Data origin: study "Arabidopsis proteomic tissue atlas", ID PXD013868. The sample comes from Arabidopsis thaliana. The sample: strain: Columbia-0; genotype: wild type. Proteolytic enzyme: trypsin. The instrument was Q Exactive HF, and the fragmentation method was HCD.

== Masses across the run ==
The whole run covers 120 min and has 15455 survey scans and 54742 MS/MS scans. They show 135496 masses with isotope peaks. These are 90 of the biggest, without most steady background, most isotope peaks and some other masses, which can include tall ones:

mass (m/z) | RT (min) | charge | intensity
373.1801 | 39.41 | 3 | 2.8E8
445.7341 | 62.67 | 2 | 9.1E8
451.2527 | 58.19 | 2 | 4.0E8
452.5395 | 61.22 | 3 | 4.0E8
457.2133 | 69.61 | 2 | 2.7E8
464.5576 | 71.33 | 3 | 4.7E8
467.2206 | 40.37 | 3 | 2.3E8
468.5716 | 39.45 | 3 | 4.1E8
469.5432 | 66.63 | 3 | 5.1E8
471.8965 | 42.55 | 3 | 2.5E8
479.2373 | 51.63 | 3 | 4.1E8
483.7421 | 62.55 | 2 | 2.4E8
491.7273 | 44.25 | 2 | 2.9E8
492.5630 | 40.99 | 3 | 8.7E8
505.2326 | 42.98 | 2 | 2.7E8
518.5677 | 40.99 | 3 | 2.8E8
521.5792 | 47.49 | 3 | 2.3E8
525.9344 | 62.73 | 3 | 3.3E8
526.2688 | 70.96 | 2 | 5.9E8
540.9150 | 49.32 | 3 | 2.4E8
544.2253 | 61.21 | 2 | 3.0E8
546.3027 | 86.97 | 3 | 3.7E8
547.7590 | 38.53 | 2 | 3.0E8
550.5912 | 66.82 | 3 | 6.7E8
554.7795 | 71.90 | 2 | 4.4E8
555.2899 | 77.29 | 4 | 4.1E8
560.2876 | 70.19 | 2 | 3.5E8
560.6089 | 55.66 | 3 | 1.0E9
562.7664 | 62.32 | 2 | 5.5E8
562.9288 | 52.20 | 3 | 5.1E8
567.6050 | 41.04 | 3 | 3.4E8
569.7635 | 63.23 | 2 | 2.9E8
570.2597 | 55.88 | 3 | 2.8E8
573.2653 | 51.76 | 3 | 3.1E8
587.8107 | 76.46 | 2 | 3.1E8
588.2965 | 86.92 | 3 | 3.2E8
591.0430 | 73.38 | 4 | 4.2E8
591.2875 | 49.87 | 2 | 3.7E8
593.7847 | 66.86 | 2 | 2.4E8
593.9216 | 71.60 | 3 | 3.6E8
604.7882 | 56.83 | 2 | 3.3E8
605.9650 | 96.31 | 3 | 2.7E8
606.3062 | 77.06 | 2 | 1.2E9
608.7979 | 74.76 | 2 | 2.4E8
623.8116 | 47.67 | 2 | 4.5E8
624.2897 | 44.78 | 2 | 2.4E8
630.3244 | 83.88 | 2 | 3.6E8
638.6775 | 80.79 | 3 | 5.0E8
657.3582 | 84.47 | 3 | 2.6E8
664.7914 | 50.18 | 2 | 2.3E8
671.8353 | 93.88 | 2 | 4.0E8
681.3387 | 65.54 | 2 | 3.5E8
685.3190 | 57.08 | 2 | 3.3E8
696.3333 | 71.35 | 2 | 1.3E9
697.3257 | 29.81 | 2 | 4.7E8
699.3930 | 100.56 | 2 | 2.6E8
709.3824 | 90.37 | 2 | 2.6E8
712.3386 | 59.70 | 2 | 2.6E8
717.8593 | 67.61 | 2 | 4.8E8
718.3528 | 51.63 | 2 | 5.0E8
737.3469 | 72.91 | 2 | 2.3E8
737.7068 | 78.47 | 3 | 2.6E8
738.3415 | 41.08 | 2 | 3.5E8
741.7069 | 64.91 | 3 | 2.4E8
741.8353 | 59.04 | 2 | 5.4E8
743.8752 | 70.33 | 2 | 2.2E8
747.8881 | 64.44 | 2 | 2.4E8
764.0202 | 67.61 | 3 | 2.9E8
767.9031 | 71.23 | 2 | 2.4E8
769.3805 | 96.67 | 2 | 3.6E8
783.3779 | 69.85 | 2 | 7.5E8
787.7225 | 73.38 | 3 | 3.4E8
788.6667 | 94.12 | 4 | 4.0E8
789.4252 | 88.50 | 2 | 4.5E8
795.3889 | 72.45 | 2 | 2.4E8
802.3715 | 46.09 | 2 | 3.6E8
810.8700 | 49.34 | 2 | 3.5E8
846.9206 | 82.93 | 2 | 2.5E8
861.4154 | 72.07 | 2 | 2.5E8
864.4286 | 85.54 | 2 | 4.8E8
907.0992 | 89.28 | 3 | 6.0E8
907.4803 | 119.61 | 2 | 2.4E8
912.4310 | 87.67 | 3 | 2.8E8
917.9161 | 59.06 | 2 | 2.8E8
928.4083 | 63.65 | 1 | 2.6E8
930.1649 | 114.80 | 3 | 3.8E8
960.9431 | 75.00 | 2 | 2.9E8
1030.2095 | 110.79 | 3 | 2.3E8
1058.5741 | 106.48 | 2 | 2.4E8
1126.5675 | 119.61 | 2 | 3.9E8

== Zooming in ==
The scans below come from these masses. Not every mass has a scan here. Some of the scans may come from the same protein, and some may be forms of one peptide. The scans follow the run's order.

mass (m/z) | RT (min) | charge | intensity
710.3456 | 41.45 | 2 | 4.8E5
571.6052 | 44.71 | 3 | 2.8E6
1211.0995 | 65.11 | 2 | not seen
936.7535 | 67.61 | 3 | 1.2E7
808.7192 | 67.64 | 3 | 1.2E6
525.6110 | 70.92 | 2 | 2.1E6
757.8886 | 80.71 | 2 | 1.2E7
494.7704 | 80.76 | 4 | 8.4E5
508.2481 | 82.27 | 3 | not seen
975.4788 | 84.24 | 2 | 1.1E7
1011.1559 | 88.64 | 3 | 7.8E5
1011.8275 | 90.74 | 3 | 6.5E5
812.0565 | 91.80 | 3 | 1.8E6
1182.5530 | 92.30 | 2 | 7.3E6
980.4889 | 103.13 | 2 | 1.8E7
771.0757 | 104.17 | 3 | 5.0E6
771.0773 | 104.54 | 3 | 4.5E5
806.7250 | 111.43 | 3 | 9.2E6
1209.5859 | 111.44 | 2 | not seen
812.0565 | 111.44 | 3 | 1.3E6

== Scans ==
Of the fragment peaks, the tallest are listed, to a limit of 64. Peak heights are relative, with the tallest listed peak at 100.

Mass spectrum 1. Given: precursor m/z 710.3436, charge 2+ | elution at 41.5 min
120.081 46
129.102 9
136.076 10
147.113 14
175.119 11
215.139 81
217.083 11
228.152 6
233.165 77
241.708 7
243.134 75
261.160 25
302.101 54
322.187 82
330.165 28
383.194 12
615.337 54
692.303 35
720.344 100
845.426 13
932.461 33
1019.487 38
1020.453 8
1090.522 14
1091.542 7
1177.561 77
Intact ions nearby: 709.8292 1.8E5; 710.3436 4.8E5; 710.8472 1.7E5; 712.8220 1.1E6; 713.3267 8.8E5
Best match: LESASSTEPEELK 99%
Protein: Pre-mRNA-processing factor 39-1 (PRP39-1, Q93ZR3)
Ion assignments:
  129.102 y(1)-H2O+
  147.113 y(1)+
  215.139 a(2)+
  217.083 int ES
  243.134 b(2)+
  330.165 b(3)+
  383.194 b(4)-H2O+
  615.337 y(5)+
  845.426 y(7)+
  932.461 y(8)+
  1019.487 y(9)+
  1090.522 y(10)+
  1177.561 y(11)+

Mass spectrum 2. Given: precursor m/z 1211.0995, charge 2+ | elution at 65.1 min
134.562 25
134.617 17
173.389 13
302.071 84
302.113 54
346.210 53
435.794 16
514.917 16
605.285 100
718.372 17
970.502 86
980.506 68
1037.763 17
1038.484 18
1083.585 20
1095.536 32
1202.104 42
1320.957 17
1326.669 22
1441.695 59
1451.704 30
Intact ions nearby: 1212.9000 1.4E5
Best match: KREEALQDLGADDYVIGSDQAK 90%
Protein: Cinnamyl alcohol dehydrogenase 5 (CAD5, O49482)
Ion assignments:
  346.210 y(3)+
  605.285 y(6)+
  718.372 y(7)+
  970.502 b(8)+
  980.506 y(9)+
  1083.585 b(9)+
  1095.536 y(10)+
  1202.104 precursor-H2O++
  1326.669 b(12)+
  1441.695 b(13)+
  1451.704 y(14)+

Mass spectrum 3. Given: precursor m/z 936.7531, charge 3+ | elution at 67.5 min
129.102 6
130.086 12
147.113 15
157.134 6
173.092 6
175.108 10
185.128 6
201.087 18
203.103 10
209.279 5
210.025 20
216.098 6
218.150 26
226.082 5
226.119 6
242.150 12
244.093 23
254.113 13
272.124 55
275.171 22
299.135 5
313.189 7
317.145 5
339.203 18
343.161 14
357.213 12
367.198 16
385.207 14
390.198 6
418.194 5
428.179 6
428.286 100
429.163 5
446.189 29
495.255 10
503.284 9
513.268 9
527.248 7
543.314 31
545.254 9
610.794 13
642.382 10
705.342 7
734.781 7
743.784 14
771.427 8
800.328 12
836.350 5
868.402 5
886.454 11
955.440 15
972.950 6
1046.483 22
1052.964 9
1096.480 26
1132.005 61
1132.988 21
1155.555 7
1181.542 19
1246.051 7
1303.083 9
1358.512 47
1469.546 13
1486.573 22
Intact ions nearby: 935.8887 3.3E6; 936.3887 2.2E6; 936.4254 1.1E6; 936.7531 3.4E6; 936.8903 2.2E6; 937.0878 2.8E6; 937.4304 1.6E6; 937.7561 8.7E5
Best match: TTNEVASC[+57.0215]NEDRFQSISYSDIDGAK with an M+1 precursor 99%
Protein: Xanthine dehydrogenase 1 (XDH1, Q8GUQ8)
Ion assignments:
  129.102 y(1)-H2O+
  130.086 y(1)-NH3+
  147.113 y(1)+
  175.108 a(2)+
  203.103 b(2)+
  218.150 y(2)+
  244.093 int DGA
  275.171 y(3)+
  299.135 b(3)-H2O+
  317.145 b(3)+
  343.161 int NEV
  390.198 y(4)+
  418.194 a(4)+
  428.179 b(4)-H2O+
  429.163 b(4)-NH3+
  446.189 b(4)+
  503.284 y(5)+
  527.248 b(5)-H2O+
  545.254 b(5)+
  705.342 y(7)+
  868.402 y(8)+
  955.440 y(9)+
  972.950 y(17)++
  1052.964 y(18)++
  1096.480 y(19)++
  1132.005 y(20)++
  1155.555 y(11)+
  1181.542 y(21)++
  1246.051 y(22)++
  1303.083 y(23)++

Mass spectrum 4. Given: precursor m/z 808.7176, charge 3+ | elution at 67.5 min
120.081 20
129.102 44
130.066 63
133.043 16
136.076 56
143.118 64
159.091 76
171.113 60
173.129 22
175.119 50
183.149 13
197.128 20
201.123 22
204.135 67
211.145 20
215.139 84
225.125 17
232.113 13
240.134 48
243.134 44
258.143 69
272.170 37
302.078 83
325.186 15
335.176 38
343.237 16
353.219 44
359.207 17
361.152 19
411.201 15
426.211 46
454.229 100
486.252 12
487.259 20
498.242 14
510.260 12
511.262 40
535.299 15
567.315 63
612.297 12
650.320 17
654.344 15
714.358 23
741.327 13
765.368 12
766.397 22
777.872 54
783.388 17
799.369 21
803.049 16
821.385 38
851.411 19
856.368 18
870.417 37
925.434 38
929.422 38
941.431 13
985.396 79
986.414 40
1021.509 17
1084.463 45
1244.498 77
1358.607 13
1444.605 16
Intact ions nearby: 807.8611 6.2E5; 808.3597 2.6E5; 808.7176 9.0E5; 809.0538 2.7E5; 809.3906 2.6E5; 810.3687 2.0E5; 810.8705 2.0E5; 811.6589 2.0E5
Best match: no peptide assigned
Part of the spectrum fits: AVSLC[+57.0215]VEDQDYMGK (2+, m/z 807.86): b(2)+ 171.113, y(2)+ 204.135, b(3)+ 258.143, y(3)+ 335.176, y(4)+ 498.242, y(6)+ 741.327, y(8)+ 985.396, y(9)+ 1084.463, y(10)+ 1244.498, y(12)+ 1444.605

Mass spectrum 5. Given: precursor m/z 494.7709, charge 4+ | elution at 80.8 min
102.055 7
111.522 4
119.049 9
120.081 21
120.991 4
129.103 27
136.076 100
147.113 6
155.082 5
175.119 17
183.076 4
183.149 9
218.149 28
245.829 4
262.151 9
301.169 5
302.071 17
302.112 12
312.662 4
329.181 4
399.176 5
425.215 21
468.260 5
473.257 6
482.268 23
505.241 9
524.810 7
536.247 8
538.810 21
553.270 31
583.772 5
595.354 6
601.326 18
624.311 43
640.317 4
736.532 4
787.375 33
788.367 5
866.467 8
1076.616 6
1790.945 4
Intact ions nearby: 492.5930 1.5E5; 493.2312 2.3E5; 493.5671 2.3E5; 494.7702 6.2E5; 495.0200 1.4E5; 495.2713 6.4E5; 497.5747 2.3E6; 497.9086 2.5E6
Best match: GKEHSTILPLLYAQYSR 99%
Protein: Pre-mRNA-processing factor 39-1 (PRP39-1, Q93ZR3)
Ion assignments:
  102.055 imm(E)
  136.076 imm(Y)
  175.119 y(1)+
  262.151 y(2)+
  312.662 y(5)++
  425.215 y(3)+
  473.257 b(9)-H2O++
  482.268 b(9)++
  536.247 y(4)-NH3+
  538.810 b(10)++
  553.270 y(4)+
  595.354 b(11)++
  601.326 b(16)+++
  624.311 y(5)+
  787.375 y(6)+
  866.467 b(8)+
  1076.616 b(10)+
  1790.945 y(15)+

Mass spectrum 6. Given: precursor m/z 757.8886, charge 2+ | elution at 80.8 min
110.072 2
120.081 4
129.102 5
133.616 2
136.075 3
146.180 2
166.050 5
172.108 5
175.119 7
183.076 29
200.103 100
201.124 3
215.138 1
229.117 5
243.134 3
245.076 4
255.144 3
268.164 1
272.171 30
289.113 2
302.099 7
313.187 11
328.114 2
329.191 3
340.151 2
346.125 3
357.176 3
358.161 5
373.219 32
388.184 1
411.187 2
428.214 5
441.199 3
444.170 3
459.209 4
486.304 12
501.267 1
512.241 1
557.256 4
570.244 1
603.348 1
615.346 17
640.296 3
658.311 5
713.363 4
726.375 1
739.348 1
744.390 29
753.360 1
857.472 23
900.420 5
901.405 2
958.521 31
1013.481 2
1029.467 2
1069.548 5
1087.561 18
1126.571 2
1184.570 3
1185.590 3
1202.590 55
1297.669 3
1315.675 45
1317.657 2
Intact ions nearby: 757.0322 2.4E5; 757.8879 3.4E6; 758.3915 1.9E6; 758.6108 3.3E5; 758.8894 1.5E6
Best match: AQIDETLEEITPR 99%
Protein: Protein ACCUMULATION AND REPLICATION OF CHLOROPLASTS 6, chloroplastic (ARC6, Q9FIG9)
Ion assignments:
  172.108 a(2)+
  175.119 y(1)+
  183.076 b(2)-NH3+
  200.103 b(2)+
  201.124 int ID-CO
  215.138 int TL
  229.117 int ID
  243.134 int LE
  245.076 int DE
  255.144 y(2)-NH3+
  272.171 y(2)+
  313.187 b(3)+
  328.114 int DET-H2O
  340.151 int IDE-H2O
  346.125 int DET
  357.176 int QID
  358.161 int IDE
  373.219 y(3)+
  411.187 b(4)-NH3+
  428.214 b(4)+
  459.209 int IDET
  486.304 y(4)+
  557.256 b(5)+
  615.346 y(5)+
  640.296 b(6)-H2O+
  713.363 y(12)-H2O++
  726.375 y(6)-H2O+
  744.390 y(6)+
  857.472 y(7)+
  958.521 y(8)+
  1029.467 b(9)+
  1069.548 y(9)-H2O+
  1087.561 y(9)+
  1184.570 y(10)-H2O+
  1202.590 y(10)+
  1297.669 y(11)-H2O+
  1315.675 y(11)+

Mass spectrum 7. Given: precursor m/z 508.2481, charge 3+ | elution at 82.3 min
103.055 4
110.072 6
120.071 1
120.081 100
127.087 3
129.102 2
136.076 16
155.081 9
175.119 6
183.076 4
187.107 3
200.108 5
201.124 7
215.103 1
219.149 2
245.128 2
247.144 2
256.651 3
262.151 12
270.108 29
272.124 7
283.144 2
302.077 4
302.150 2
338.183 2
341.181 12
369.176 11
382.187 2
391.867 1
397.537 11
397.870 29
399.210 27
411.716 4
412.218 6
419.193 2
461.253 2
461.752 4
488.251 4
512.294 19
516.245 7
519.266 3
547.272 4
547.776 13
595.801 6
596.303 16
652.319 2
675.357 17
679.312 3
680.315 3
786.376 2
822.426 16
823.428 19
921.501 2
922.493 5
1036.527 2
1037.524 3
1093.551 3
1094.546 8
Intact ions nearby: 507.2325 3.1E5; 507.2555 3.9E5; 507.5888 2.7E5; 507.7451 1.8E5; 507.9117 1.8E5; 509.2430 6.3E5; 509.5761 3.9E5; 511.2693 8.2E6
Best match: no reliable match

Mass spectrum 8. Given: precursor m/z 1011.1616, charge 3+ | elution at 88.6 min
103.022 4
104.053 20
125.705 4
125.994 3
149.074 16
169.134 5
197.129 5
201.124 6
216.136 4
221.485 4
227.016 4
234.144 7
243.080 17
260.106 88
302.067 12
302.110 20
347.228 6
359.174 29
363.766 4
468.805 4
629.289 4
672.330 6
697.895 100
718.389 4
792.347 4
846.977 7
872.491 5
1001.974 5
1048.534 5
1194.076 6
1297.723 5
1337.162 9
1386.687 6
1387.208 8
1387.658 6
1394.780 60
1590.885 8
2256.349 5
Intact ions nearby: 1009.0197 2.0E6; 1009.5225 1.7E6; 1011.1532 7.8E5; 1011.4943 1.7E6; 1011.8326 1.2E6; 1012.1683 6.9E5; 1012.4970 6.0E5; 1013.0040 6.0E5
Best match: MQVTGEAEYTDDTPVPPNTLHAAFVLSK 90%
Protein: Xanthine dehydrogenase 1 (XDH1, Q8GUQ8)
Ion assignments:
  104.053 imm(M)
  169.134 int PV-CO
  197.129 int PV
  201.124 int VT
  216.136 y(2)-H2O+
  234.144 y(2)+
  243.080 b(2)-NH3+
  260.106 b(2)+
  347.228 y(3)+
  359.174 b(3)+
  697.895 y(13)++
  872.491 y(8)+
  1297.723 y(12)+
  1337.162 y(25)++
  1386.687 y(26)++
  1394.780 y(13)+
  1590.885 y(15)+

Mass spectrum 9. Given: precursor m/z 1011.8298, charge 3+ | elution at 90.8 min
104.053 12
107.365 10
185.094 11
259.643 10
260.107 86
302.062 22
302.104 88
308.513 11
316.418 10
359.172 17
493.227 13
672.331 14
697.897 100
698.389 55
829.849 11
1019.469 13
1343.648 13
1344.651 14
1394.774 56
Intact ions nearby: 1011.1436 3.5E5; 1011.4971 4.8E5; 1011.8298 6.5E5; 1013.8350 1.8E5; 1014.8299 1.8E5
Best match: MQVTGEAEYTDDTPVPPNTLHAAFVLSK with an M+2 precursor 60%
Protein: Xanthine dehydrogenase 1 (XDH1, Q8GUQ8), if the peptide is right
Ion assignments:
  104.053 imm(M)
  260.107 b(2)+
  359.172 b(3)+
  697.897 y(13)++
  1394.774 y(13)+

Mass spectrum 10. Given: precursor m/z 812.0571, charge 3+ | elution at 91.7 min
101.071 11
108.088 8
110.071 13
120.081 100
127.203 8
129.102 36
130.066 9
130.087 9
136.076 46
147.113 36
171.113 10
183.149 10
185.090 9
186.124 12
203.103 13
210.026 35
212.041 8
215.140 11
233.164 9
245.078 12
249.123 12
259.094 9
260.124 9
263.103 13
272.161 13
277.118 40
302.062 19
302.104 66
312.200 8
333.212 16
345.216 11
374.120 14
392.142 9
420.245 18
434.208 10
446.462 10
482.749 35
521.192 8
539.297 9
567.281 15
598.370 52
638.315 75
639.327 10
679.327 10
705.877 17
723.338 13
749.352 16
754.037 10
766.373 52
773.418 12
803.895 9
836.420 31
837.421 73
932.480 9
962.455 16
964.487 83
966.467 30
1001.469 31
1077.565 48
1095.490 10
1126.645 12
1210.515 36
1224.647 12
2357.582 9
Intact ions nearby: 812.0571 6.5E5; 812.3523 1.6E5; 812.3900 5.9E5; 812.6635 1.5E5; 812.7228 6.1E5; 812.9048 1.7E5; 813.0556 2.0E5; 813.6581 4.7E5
Best match: ASGEGAHILQIFDEEAQAM[+15.9949]SSVK 99%
Protein: Membrin-11 (MEMB11, Q9SJL6)
Ion assignments:
  101.071 imm(Q)
  110.071 imm(H)
  120.081 imm(F)
  129.102 y(1)-H2O+
  130.087 y(1)-NH3+
  147.113 y(1)+
  245.078 int DE
  259.094 int EE
  263.103 int FD
  333.212 y(3)+
  374.120 int DEE
  392.142 int FDE
  420.245 y(4)+
  482.749 b(10)++
  539.297 b(11)++
  567.281 y(5)+
  638.315 y(6)+
  723.338 b(8)+
  749.352 y(7)-NH3+
  766.373 y(7)+
  773.418 y(8)-CH4SO+
  836.420 b(9)+
  837.421 y(8)+
  964.487 b(10)+
  966.467 y(9)+
  1077.565 b(11)+
  1095.490 y(10)+
  1210.515 y(11)+
  1224.647 b(12)+

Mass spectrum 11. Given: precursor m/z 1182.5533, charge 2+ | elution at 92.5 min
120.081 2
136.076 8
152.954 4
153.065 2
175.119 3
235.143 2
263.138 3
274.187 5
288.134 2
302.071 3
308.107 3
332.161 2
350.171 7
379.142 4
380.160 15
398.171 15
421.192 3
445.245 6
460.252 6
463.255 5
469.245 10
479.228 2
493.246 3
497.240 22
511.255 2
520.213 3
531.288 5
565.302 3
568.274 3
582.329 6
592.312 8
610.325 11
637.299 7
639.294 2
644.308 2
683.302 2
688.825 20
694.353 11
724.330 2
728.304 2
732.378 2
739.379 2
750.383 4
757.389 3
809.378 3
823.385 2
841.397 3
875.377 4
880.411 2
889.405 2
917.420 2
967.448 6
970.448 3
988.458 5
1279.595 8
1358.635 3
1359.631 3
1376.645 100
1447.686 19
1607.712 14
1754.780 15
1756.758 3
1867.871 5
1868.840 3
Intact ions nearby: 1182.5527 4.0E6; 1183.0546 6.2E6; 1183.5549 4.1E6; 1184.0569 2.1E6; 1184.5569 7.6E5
Best match: FSYVIFC[+57.0215]APPSQSADYAGEVR 99%
Protein: hypothetical protein (AT9943_LOCUS8909, A0A7G2EFF7)
Ion assignments:
  120.081 imm(F)
  136.076 imm(Y)
  175.119 y(1)+
  235.143 int YV-CO
  263.138 int YV
  274.187 y(2)+
  308.107 int FC[+57.0215]
  332.161 int SYV-H2O
  350.171 int SYV
  379.142 int FC[+57.0215]A
  380.160 b(3)-H2O+
  398.171 b(3)+
  421.192 int IFC[+57.0215]
  460.252 y(4)+
  463.255 int SYVI
  469.245 a(4)+
  479.228 b(4)-H2O+
  497.240 b(4)+
  531.288 y(5)+
  568.274 int PPSQSA
  582.329 a(5)+
  592.312 b(5)-H2O+
  610.325 b(5)+
  688.825 y(13)++
  694.353 y(6)+
  739.379 b(6)-H2O+
  757.389 b(6)+
  809.378 y(7)+
  880.411 y(8)+
  917.420 b(7)+
  967.448 y(9)+
  970.448 b(8)-H2O+
  988.458 b(8)+
  1279.595 y(12)+
  1358.635 y(13)-H2O+
  1359.631 y(13)-H2O+ M+1
  1376.645 y(13)+
  1447.686 y(14)+
  1607.712 y(15)+
  1754.780 y(16)+
  1867.871 y(17)+

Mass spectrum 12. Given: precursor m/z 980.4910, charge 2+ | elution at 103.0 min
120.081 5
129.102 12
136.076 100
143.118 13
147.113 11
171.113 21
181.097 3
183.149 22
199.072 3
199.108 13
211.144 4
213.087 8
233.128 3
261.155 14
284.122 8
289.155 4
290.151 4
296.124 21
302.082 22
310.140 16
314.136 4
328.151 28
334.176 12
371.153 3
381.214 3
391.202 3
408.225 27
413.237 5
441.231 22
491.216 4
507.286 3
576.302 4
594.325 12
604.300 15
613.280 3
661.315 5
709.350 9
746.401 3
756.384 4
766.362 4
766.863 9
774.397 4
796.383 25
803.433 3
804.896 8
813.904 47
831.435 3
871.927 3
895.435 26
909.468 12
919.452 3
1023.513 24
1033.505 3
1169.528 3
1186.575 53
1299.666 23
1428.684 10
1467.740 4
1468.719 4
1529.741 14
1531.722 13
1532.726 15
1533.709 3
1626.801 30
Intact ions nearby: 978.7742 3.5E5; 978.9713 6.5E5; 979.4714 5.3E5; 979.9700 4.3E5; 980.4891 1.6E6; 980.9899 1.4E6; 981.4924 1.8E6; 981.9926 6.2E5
Best match: GIYPTEIYNLSDSVFNK 99%
Protein: Protein MAK16 homolog (At1g23280, F4I4Q1)
Ion assignments:
  120.081 imm(F)
  129.102 y(1)-H2O+
  136.076 imm(Y)
  143.118 a(2)+
  147.113 y(1)+
  171.113 b(2)+
  181.097 int PT-H2O
  199.108 int PT
  261.155 y(2)+
  310.140 int PTE-H2O
  328.151 int PTE
  334.176 b(3)+
  408.225 y(3)+
  441.231 int PTEI
  491.216 int YPTE
  594.325 y(5)+
  604.300 int PTEIY
  661.315 b(6)+
  709.350 y(6)+
  774.397 b(7)+
  796.383 y(7)+
  804.896 y(14)-H2O++
  813.904 y(14)++
  895.435 y(15)++
  909.468 y(8)+
  919.452 b(8)-H2O+
  1023.513 y(9)+
  1033.505 b(9)-H2O+
  1186.575 y(10)+
  1299.666 y(11)+
  1529.741 y(13)+
  1626.801 y(14)+

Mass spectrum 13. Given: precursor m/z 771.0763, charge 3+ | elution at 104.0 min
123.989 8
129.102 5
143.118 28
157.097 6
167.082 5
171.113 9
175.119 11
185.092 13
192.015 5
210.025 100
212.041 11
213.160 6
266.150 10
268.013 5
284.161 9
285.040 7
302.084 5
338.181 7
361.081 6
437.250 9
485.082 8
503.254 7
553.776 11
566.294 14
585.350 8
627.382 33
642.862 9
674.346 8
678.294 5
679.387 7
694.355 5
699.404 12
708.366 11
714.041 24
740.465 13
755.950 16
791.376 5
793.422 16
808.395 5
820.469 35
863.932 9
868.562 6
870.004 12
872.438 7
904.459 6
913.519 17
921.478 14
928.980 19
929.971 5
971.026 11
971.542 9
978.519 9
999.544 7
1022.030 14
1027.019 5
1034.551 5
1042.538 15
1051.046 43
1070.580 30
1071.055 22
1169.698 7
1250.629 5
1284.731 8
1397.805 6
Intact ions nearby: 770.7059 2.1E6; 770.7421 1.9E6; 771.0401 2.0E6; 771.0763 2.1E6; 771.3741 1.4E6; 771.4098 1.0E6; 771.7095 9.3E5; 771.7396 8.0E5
Best match: GLPSVLQLDHDTLQNLEVYR with an M+1 precursor 99%
Protein: Homeobox-DDT domain protein RLT1 (RLT1, F4HY56)
Ion assignments:
  143.118 a(2)+
  171.113 b(2)+
  175.119 y(1)+
  266.150 int PSV-H2O
  284.161 int PSV
  338.181 y(2)+
  437.250 y(3)+
  566.294 y(4)+
  679.387 y(5)+
  694.355 y(11)++
  714.041 y(18)+++
  793.422 y(6)+
  808.395 y(13)++
  863.932 y(14)-NH3++
  872.438 y(14)++
  904.459 y(7)-NH3+
  921.478 y(7)+
  928.980 y(15)++
  978.519 y(16)++
  1022.030 y(17)++
  1034.551 y(8)+
  1250.629 y(10)+

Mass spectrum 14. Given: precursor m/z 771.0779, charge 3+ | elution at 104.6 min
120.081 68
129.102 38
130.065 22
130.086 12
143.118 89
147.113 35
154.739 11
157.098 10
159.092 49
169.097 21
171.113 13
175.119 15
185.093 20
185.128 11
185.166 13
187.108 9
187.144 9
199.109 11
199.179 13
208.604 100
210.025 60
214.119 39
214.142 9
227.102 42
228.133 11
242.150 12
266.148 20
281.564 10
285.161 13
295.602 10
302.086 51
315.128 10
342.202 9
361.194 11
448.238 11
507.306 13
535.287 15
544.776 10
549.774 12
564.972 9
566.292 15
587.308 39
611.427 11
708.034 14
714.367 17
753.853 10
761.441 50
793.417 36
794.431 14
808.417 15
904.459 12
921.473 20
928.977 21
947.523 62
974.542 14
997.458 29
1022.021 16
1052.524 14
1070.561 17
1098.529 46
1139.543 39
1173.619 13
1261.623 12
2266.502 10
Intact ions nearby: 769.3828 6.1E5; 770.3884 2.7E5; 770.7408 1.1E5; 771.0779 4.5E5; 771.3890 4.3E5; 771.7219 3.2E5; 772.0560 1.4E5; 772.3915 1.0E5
Best match: GLPSVLQLDHDTLQNLEVYR with an M+1 precursor 90%
Protein: Homeobox-DDT domain protein RLT1 (RLT1, F4HY56)
Ion assignments:
  143.118 a(2)+
  171.113 b(2)+
  175.119 y(1)+
  566.292 y(4)+
  793.417 y(6)+
  808.417 y(13)++
  904.459 y(7)-NH3+
  921.473 y(7)+
  928.977 y(15)++
  1022.021 y(17)++
  1070.561 y(18)++

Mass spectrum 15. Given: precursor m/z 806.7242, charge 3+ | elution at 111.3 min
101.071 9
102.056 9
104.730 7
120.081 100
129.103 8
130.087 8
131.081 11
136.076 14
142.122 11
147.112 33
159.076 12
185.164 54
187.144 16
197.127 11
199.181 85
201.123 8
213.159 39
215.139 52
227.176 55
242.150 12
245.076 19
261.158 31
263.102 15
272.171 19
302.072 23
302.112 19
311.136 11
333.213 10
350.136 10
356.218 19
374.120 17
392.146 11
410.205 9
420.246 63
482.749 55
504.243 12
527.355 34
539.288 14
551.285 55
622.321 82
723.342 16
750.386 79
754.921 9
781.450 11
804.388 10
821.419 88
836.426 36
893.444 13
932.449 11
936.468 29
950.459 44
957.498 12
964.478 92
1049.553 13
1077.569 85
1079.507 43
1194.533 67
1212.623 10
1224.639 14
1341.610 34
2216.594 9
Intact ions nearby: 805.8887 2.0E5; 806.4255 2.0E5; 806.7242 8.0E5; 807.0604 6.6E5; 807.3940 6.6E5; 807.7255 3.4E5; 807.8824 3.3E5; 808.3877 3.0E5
Relative to scan 10, this peptide measures about 16.00 Da lighter. Recurring here: scan 10's b(10)+, b(10)++, b(11)+, b(11)++, b(12)+, y(1)+, y(3)+ and y(4)+. Shifted by that mass: that scan's y(5)+ to 551.285, y(6)+ to 622.321, y(7)+ to 750.386, y(8)+ to 821.419, y(9)+ to 950.459.
Best match: ASGEGAHILQIFDEEAQAMSSVK 99%
Protein: Membrin-11 (MEMB11, Q9SJL6)
Ion assignments:
  101.071 imm(Q)
  102.056 imm(E)
  120.081 imm(F)
  129.103 y(1)-H2O+
  130.087 y(1)-NH3+
  131.081 a(2)+
  147.112 y(1)+
  159.076 b(2)+
  199.181 int IL-CO
  227.176 int IL
  242.150 int LQ
  245.076 int DE
  261.158 int IF
  263.102 int FD
  333.213 y(3)+
  374.120 int DEE
  392.146 int FDE
  420.246 y(4)+
  482.749 b(10)++
  504.243 int QIFD
  539.288 b(11)++
  551.285 y(5)+
  622.321 y(6)+
  723.342 b(8)+
  750.386 y(7)+
  804.388 y(8)-NH3+
  821.419 y(8)+
  836.426 b(9)+
  932.449 y(9)-H2O+
  950.459 y(9)+
  964.478 b(10)+
  1077.569 b(11)+
  1079.507 y(10)+
  1194.533 y(11)+
  1224.639 b(12)+
  1341.610 y(12)+

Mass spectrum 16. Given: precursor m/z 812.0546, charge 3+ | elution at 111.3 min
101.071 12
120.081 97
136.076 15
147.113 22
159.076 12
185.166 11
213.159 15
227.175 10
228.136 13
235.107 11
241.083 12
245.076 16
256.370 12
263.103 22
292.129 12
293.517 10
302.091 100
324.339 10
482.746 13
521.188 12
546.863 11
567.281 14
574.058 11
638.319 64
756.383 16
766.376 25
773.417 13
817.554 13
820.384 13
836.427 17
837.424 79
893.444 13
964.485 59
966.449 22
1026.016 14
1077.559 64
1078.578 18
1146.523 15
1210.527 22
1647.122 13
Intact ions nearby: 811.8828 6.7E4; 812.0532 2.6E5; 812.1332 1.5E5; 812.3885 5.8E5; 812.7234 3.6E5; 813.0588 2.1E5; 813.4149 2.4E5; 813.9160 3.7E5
Same precursor as scan 10, but 20 min later. Shared peaks include that scan's b(10)+, b(10)++, y(1)+, y(5)+, y(6)+, y(7)+, y(9)+ and y(11)+.
Best match: ASGEGAHILQIFDEEAQAM[+15.9949]SSVK 99%
Protein: Membrin-11 (MEMB11, Q9SJL6)
Ion assignments:
  101.071 imm(Q)
  120.081 imm(F)
  147.113 y(1)+
  159.076 b(2)+
  227.175 int IL
  235.107 int FD-CO
  245.076 int DE
  263.103 int FD
  482.746 b(10)++
  521.188 int FDEE
  567.281 y(5)+
  638.319 y(6)+
  766.376 y(7)+
  773.417 y(8)-CH4SO+
  820.384 y(8)-NH3+
  836.427 b(9)+
  964.485 b(10)+
  966.449 y(9)+
  1146.523 y(11)-CH4SO+
  1210.527 y(11)+

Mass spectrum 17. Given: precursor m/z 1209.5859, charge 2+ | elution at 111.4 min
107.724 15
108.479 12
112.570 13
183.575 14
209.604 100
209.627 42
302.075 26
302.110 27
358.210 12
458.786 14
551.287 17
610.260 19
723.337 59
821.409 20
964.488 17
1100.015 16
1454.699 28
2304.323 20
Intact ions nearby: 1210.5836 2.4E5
Same neutral mass as scan 15, in a different charge state and at about the same time. Shared peaks include scan 15's b(8)+, b(10)+, y(5)+ and y(8)+.
Best match: ASGEGAHILQIFDEEAQAMSSVK 60%
Protein: Membrin-11 (MEMB11, Q9SJL6), if the peptide is right
Ion assignments:
  551.287 y(5)+
  610.260 b(7)+
  723.337 b(8)+
  821.409 y(8)+
  964.488 b(10)+
  1454.699 y(13)+

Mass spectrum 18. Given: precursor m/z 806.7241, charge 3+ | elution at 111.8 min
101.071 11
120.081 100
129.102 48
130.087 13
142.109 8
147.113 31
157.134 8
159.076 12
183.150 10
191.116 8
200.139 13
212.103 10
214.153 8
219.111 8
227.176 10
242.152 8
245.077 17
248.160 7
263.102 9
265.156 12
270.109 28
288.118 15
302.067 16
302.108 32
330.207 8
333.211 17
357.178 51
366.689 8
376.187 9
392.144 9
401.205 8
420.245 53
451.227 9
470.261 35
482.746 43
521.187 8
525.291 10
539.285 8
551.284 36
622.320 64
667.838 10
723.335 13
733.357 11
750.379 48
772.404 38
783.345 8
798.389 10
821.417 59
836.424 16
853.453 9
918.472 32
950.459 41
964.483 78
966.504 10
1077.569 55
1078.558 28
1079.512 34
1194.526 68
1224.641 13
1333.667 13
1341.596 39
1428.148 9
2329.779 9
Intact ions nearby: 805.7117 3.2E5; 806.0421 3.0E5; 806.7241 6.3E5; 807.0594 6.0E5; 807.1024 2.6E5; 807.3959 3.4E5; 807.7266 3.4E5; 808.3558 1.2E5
The same precursor as scan 15. Recurring here: that scan's y(5)+, y(6)+, y(7)+, y(8)+, y(9)+, y(10)+, y(11)+ and y(12)+.
Best match: ASGEGAHILQIFDEEAQAMSSVK 95%
Protein: Membrin-11 (MEMB11, Q9SJL6)
Ion assignments:
  101.071 imm(Q)
  120.081 imm(F)
  129.102 y(1)-H2O+
  130.087 y(1)-NH3+
  147.113 y(1)+
  159.076 b(2)+
  214.153 int LQ-CO
  227.176 int IL
  242.152 int LQ
  245.077 int DE
  263.102 int FD
  333.211 y(3)+
  366.689 y(7)-H2O++
  376.187 int IFD
  392.144 int FDE
  420.245 y(4)+
  482.746 b(10)++
  521.187 int FDEE
  539.285 b(11)++
  551.284 y(5)+
  622.320 y(6)+
  723.335 b(8)+
  733.357 y(7)-NH3+
  750.379 y(7)+
  821.417 y(8)+
  836.424 b(9)+
  950.459 y(9)+
  964.483 b(10)+
  1077.569 b(11)+
  1079.512 y(10)+
  1194.526 y(11)+
  1224.641 b(12)+
  1341.596 y(12)+

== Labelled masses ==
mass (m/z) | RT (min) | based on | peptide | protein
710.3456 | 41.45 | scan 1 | LESASSTEPEELK | PRP39-1
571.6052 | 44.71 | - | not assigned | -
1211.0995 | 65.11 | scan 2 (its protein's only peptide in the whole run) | KREEALQDLGADDYVIGSDQAK | CAD5 (rests on one peptide)
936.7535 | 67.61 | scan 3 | TTNEVASC[+57.0215]NEDRFQSISYSDIDGAK with an M+1 precursor | XDH1
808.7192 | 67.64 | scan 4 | not assigned | -
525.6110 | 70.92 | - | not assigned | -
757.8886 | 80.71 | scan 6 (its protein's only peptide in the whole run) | AQIDETLEEITPR | ARC6 (rests on one peptide)
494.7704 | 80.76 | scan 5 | GKEHSTILPLLYAQYSR | PRP39-1
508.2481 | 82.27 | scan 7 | not assigned | -
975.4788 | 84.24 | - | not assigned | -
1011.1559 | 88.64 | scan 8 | MQVTGEAEYTDDTPVPPNTLHAAFVLSK | XDH1
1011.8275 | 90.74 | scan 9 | MQVTGEAEYTDDTPVPPNTLHAAFVLSK with an M+2 precursor (uncertain) | XDH1, if the peptide is right
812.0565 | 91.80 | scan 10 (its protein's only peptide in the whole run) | ASGEGAHILQIFDEEAQAM[+15.9949]SSVK | MEMB11 (rests on one peptide)
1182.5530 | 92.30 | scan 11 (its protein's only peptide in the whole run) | FSYVIFC[+57.0215]APPSQSADYAGEVR | hypothetical protein (A0A7G2EFF7) (rests on one peptide)
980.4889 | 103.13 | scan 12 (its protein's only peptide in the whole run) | GIYPTEIYNLSDSVFNK | Protein MAK16 homolog (F4I4Q1) (rests on one peptide)
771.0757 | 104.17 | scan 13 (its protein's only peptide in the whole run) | GLPSVLQLDHDTLQNLEVYR with an M+1 precursor | RLT1 (rests on one peptide)
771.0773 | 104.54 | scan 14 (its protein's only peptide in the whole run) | GLPSVLQLDHDTLQNLEVYR with an M+1 precursor | RLT1 (rests on one peptide)
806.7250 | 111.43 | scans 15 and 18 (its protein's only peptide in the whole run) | ASGEGAHILQIFDEEAQAMSSVK | MEMB11 (rests on one peptide)
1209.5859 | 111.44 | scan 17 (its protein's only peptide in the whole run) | ASGEGAHILQIFDEEAQAMSSVK (uncertain) | MEMB11, if the peptide is right (rests on one peptide)
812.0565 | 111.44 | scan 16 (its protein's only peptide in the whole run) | ASGEGAHILQIFDEEAQAM[+15.9949]SSVK | MEMB11 (rests on one peptide)

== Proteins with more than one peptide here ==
- Scans 1 and 5: 2 peptides of Pre-mRNA-processing factor 39-1 (PRP39-1, Q93ZR3). These scans cover residues 307-319 and 497-513 of its 768 residues.
- Scans 3 and 8: 2 peptides of Xanthine dehydrogenase 1 (XDH1, Q8GUQ8). These scans cover residues 210-234 and 609-636 of its 1361 residues. Scan 9 may belong here too.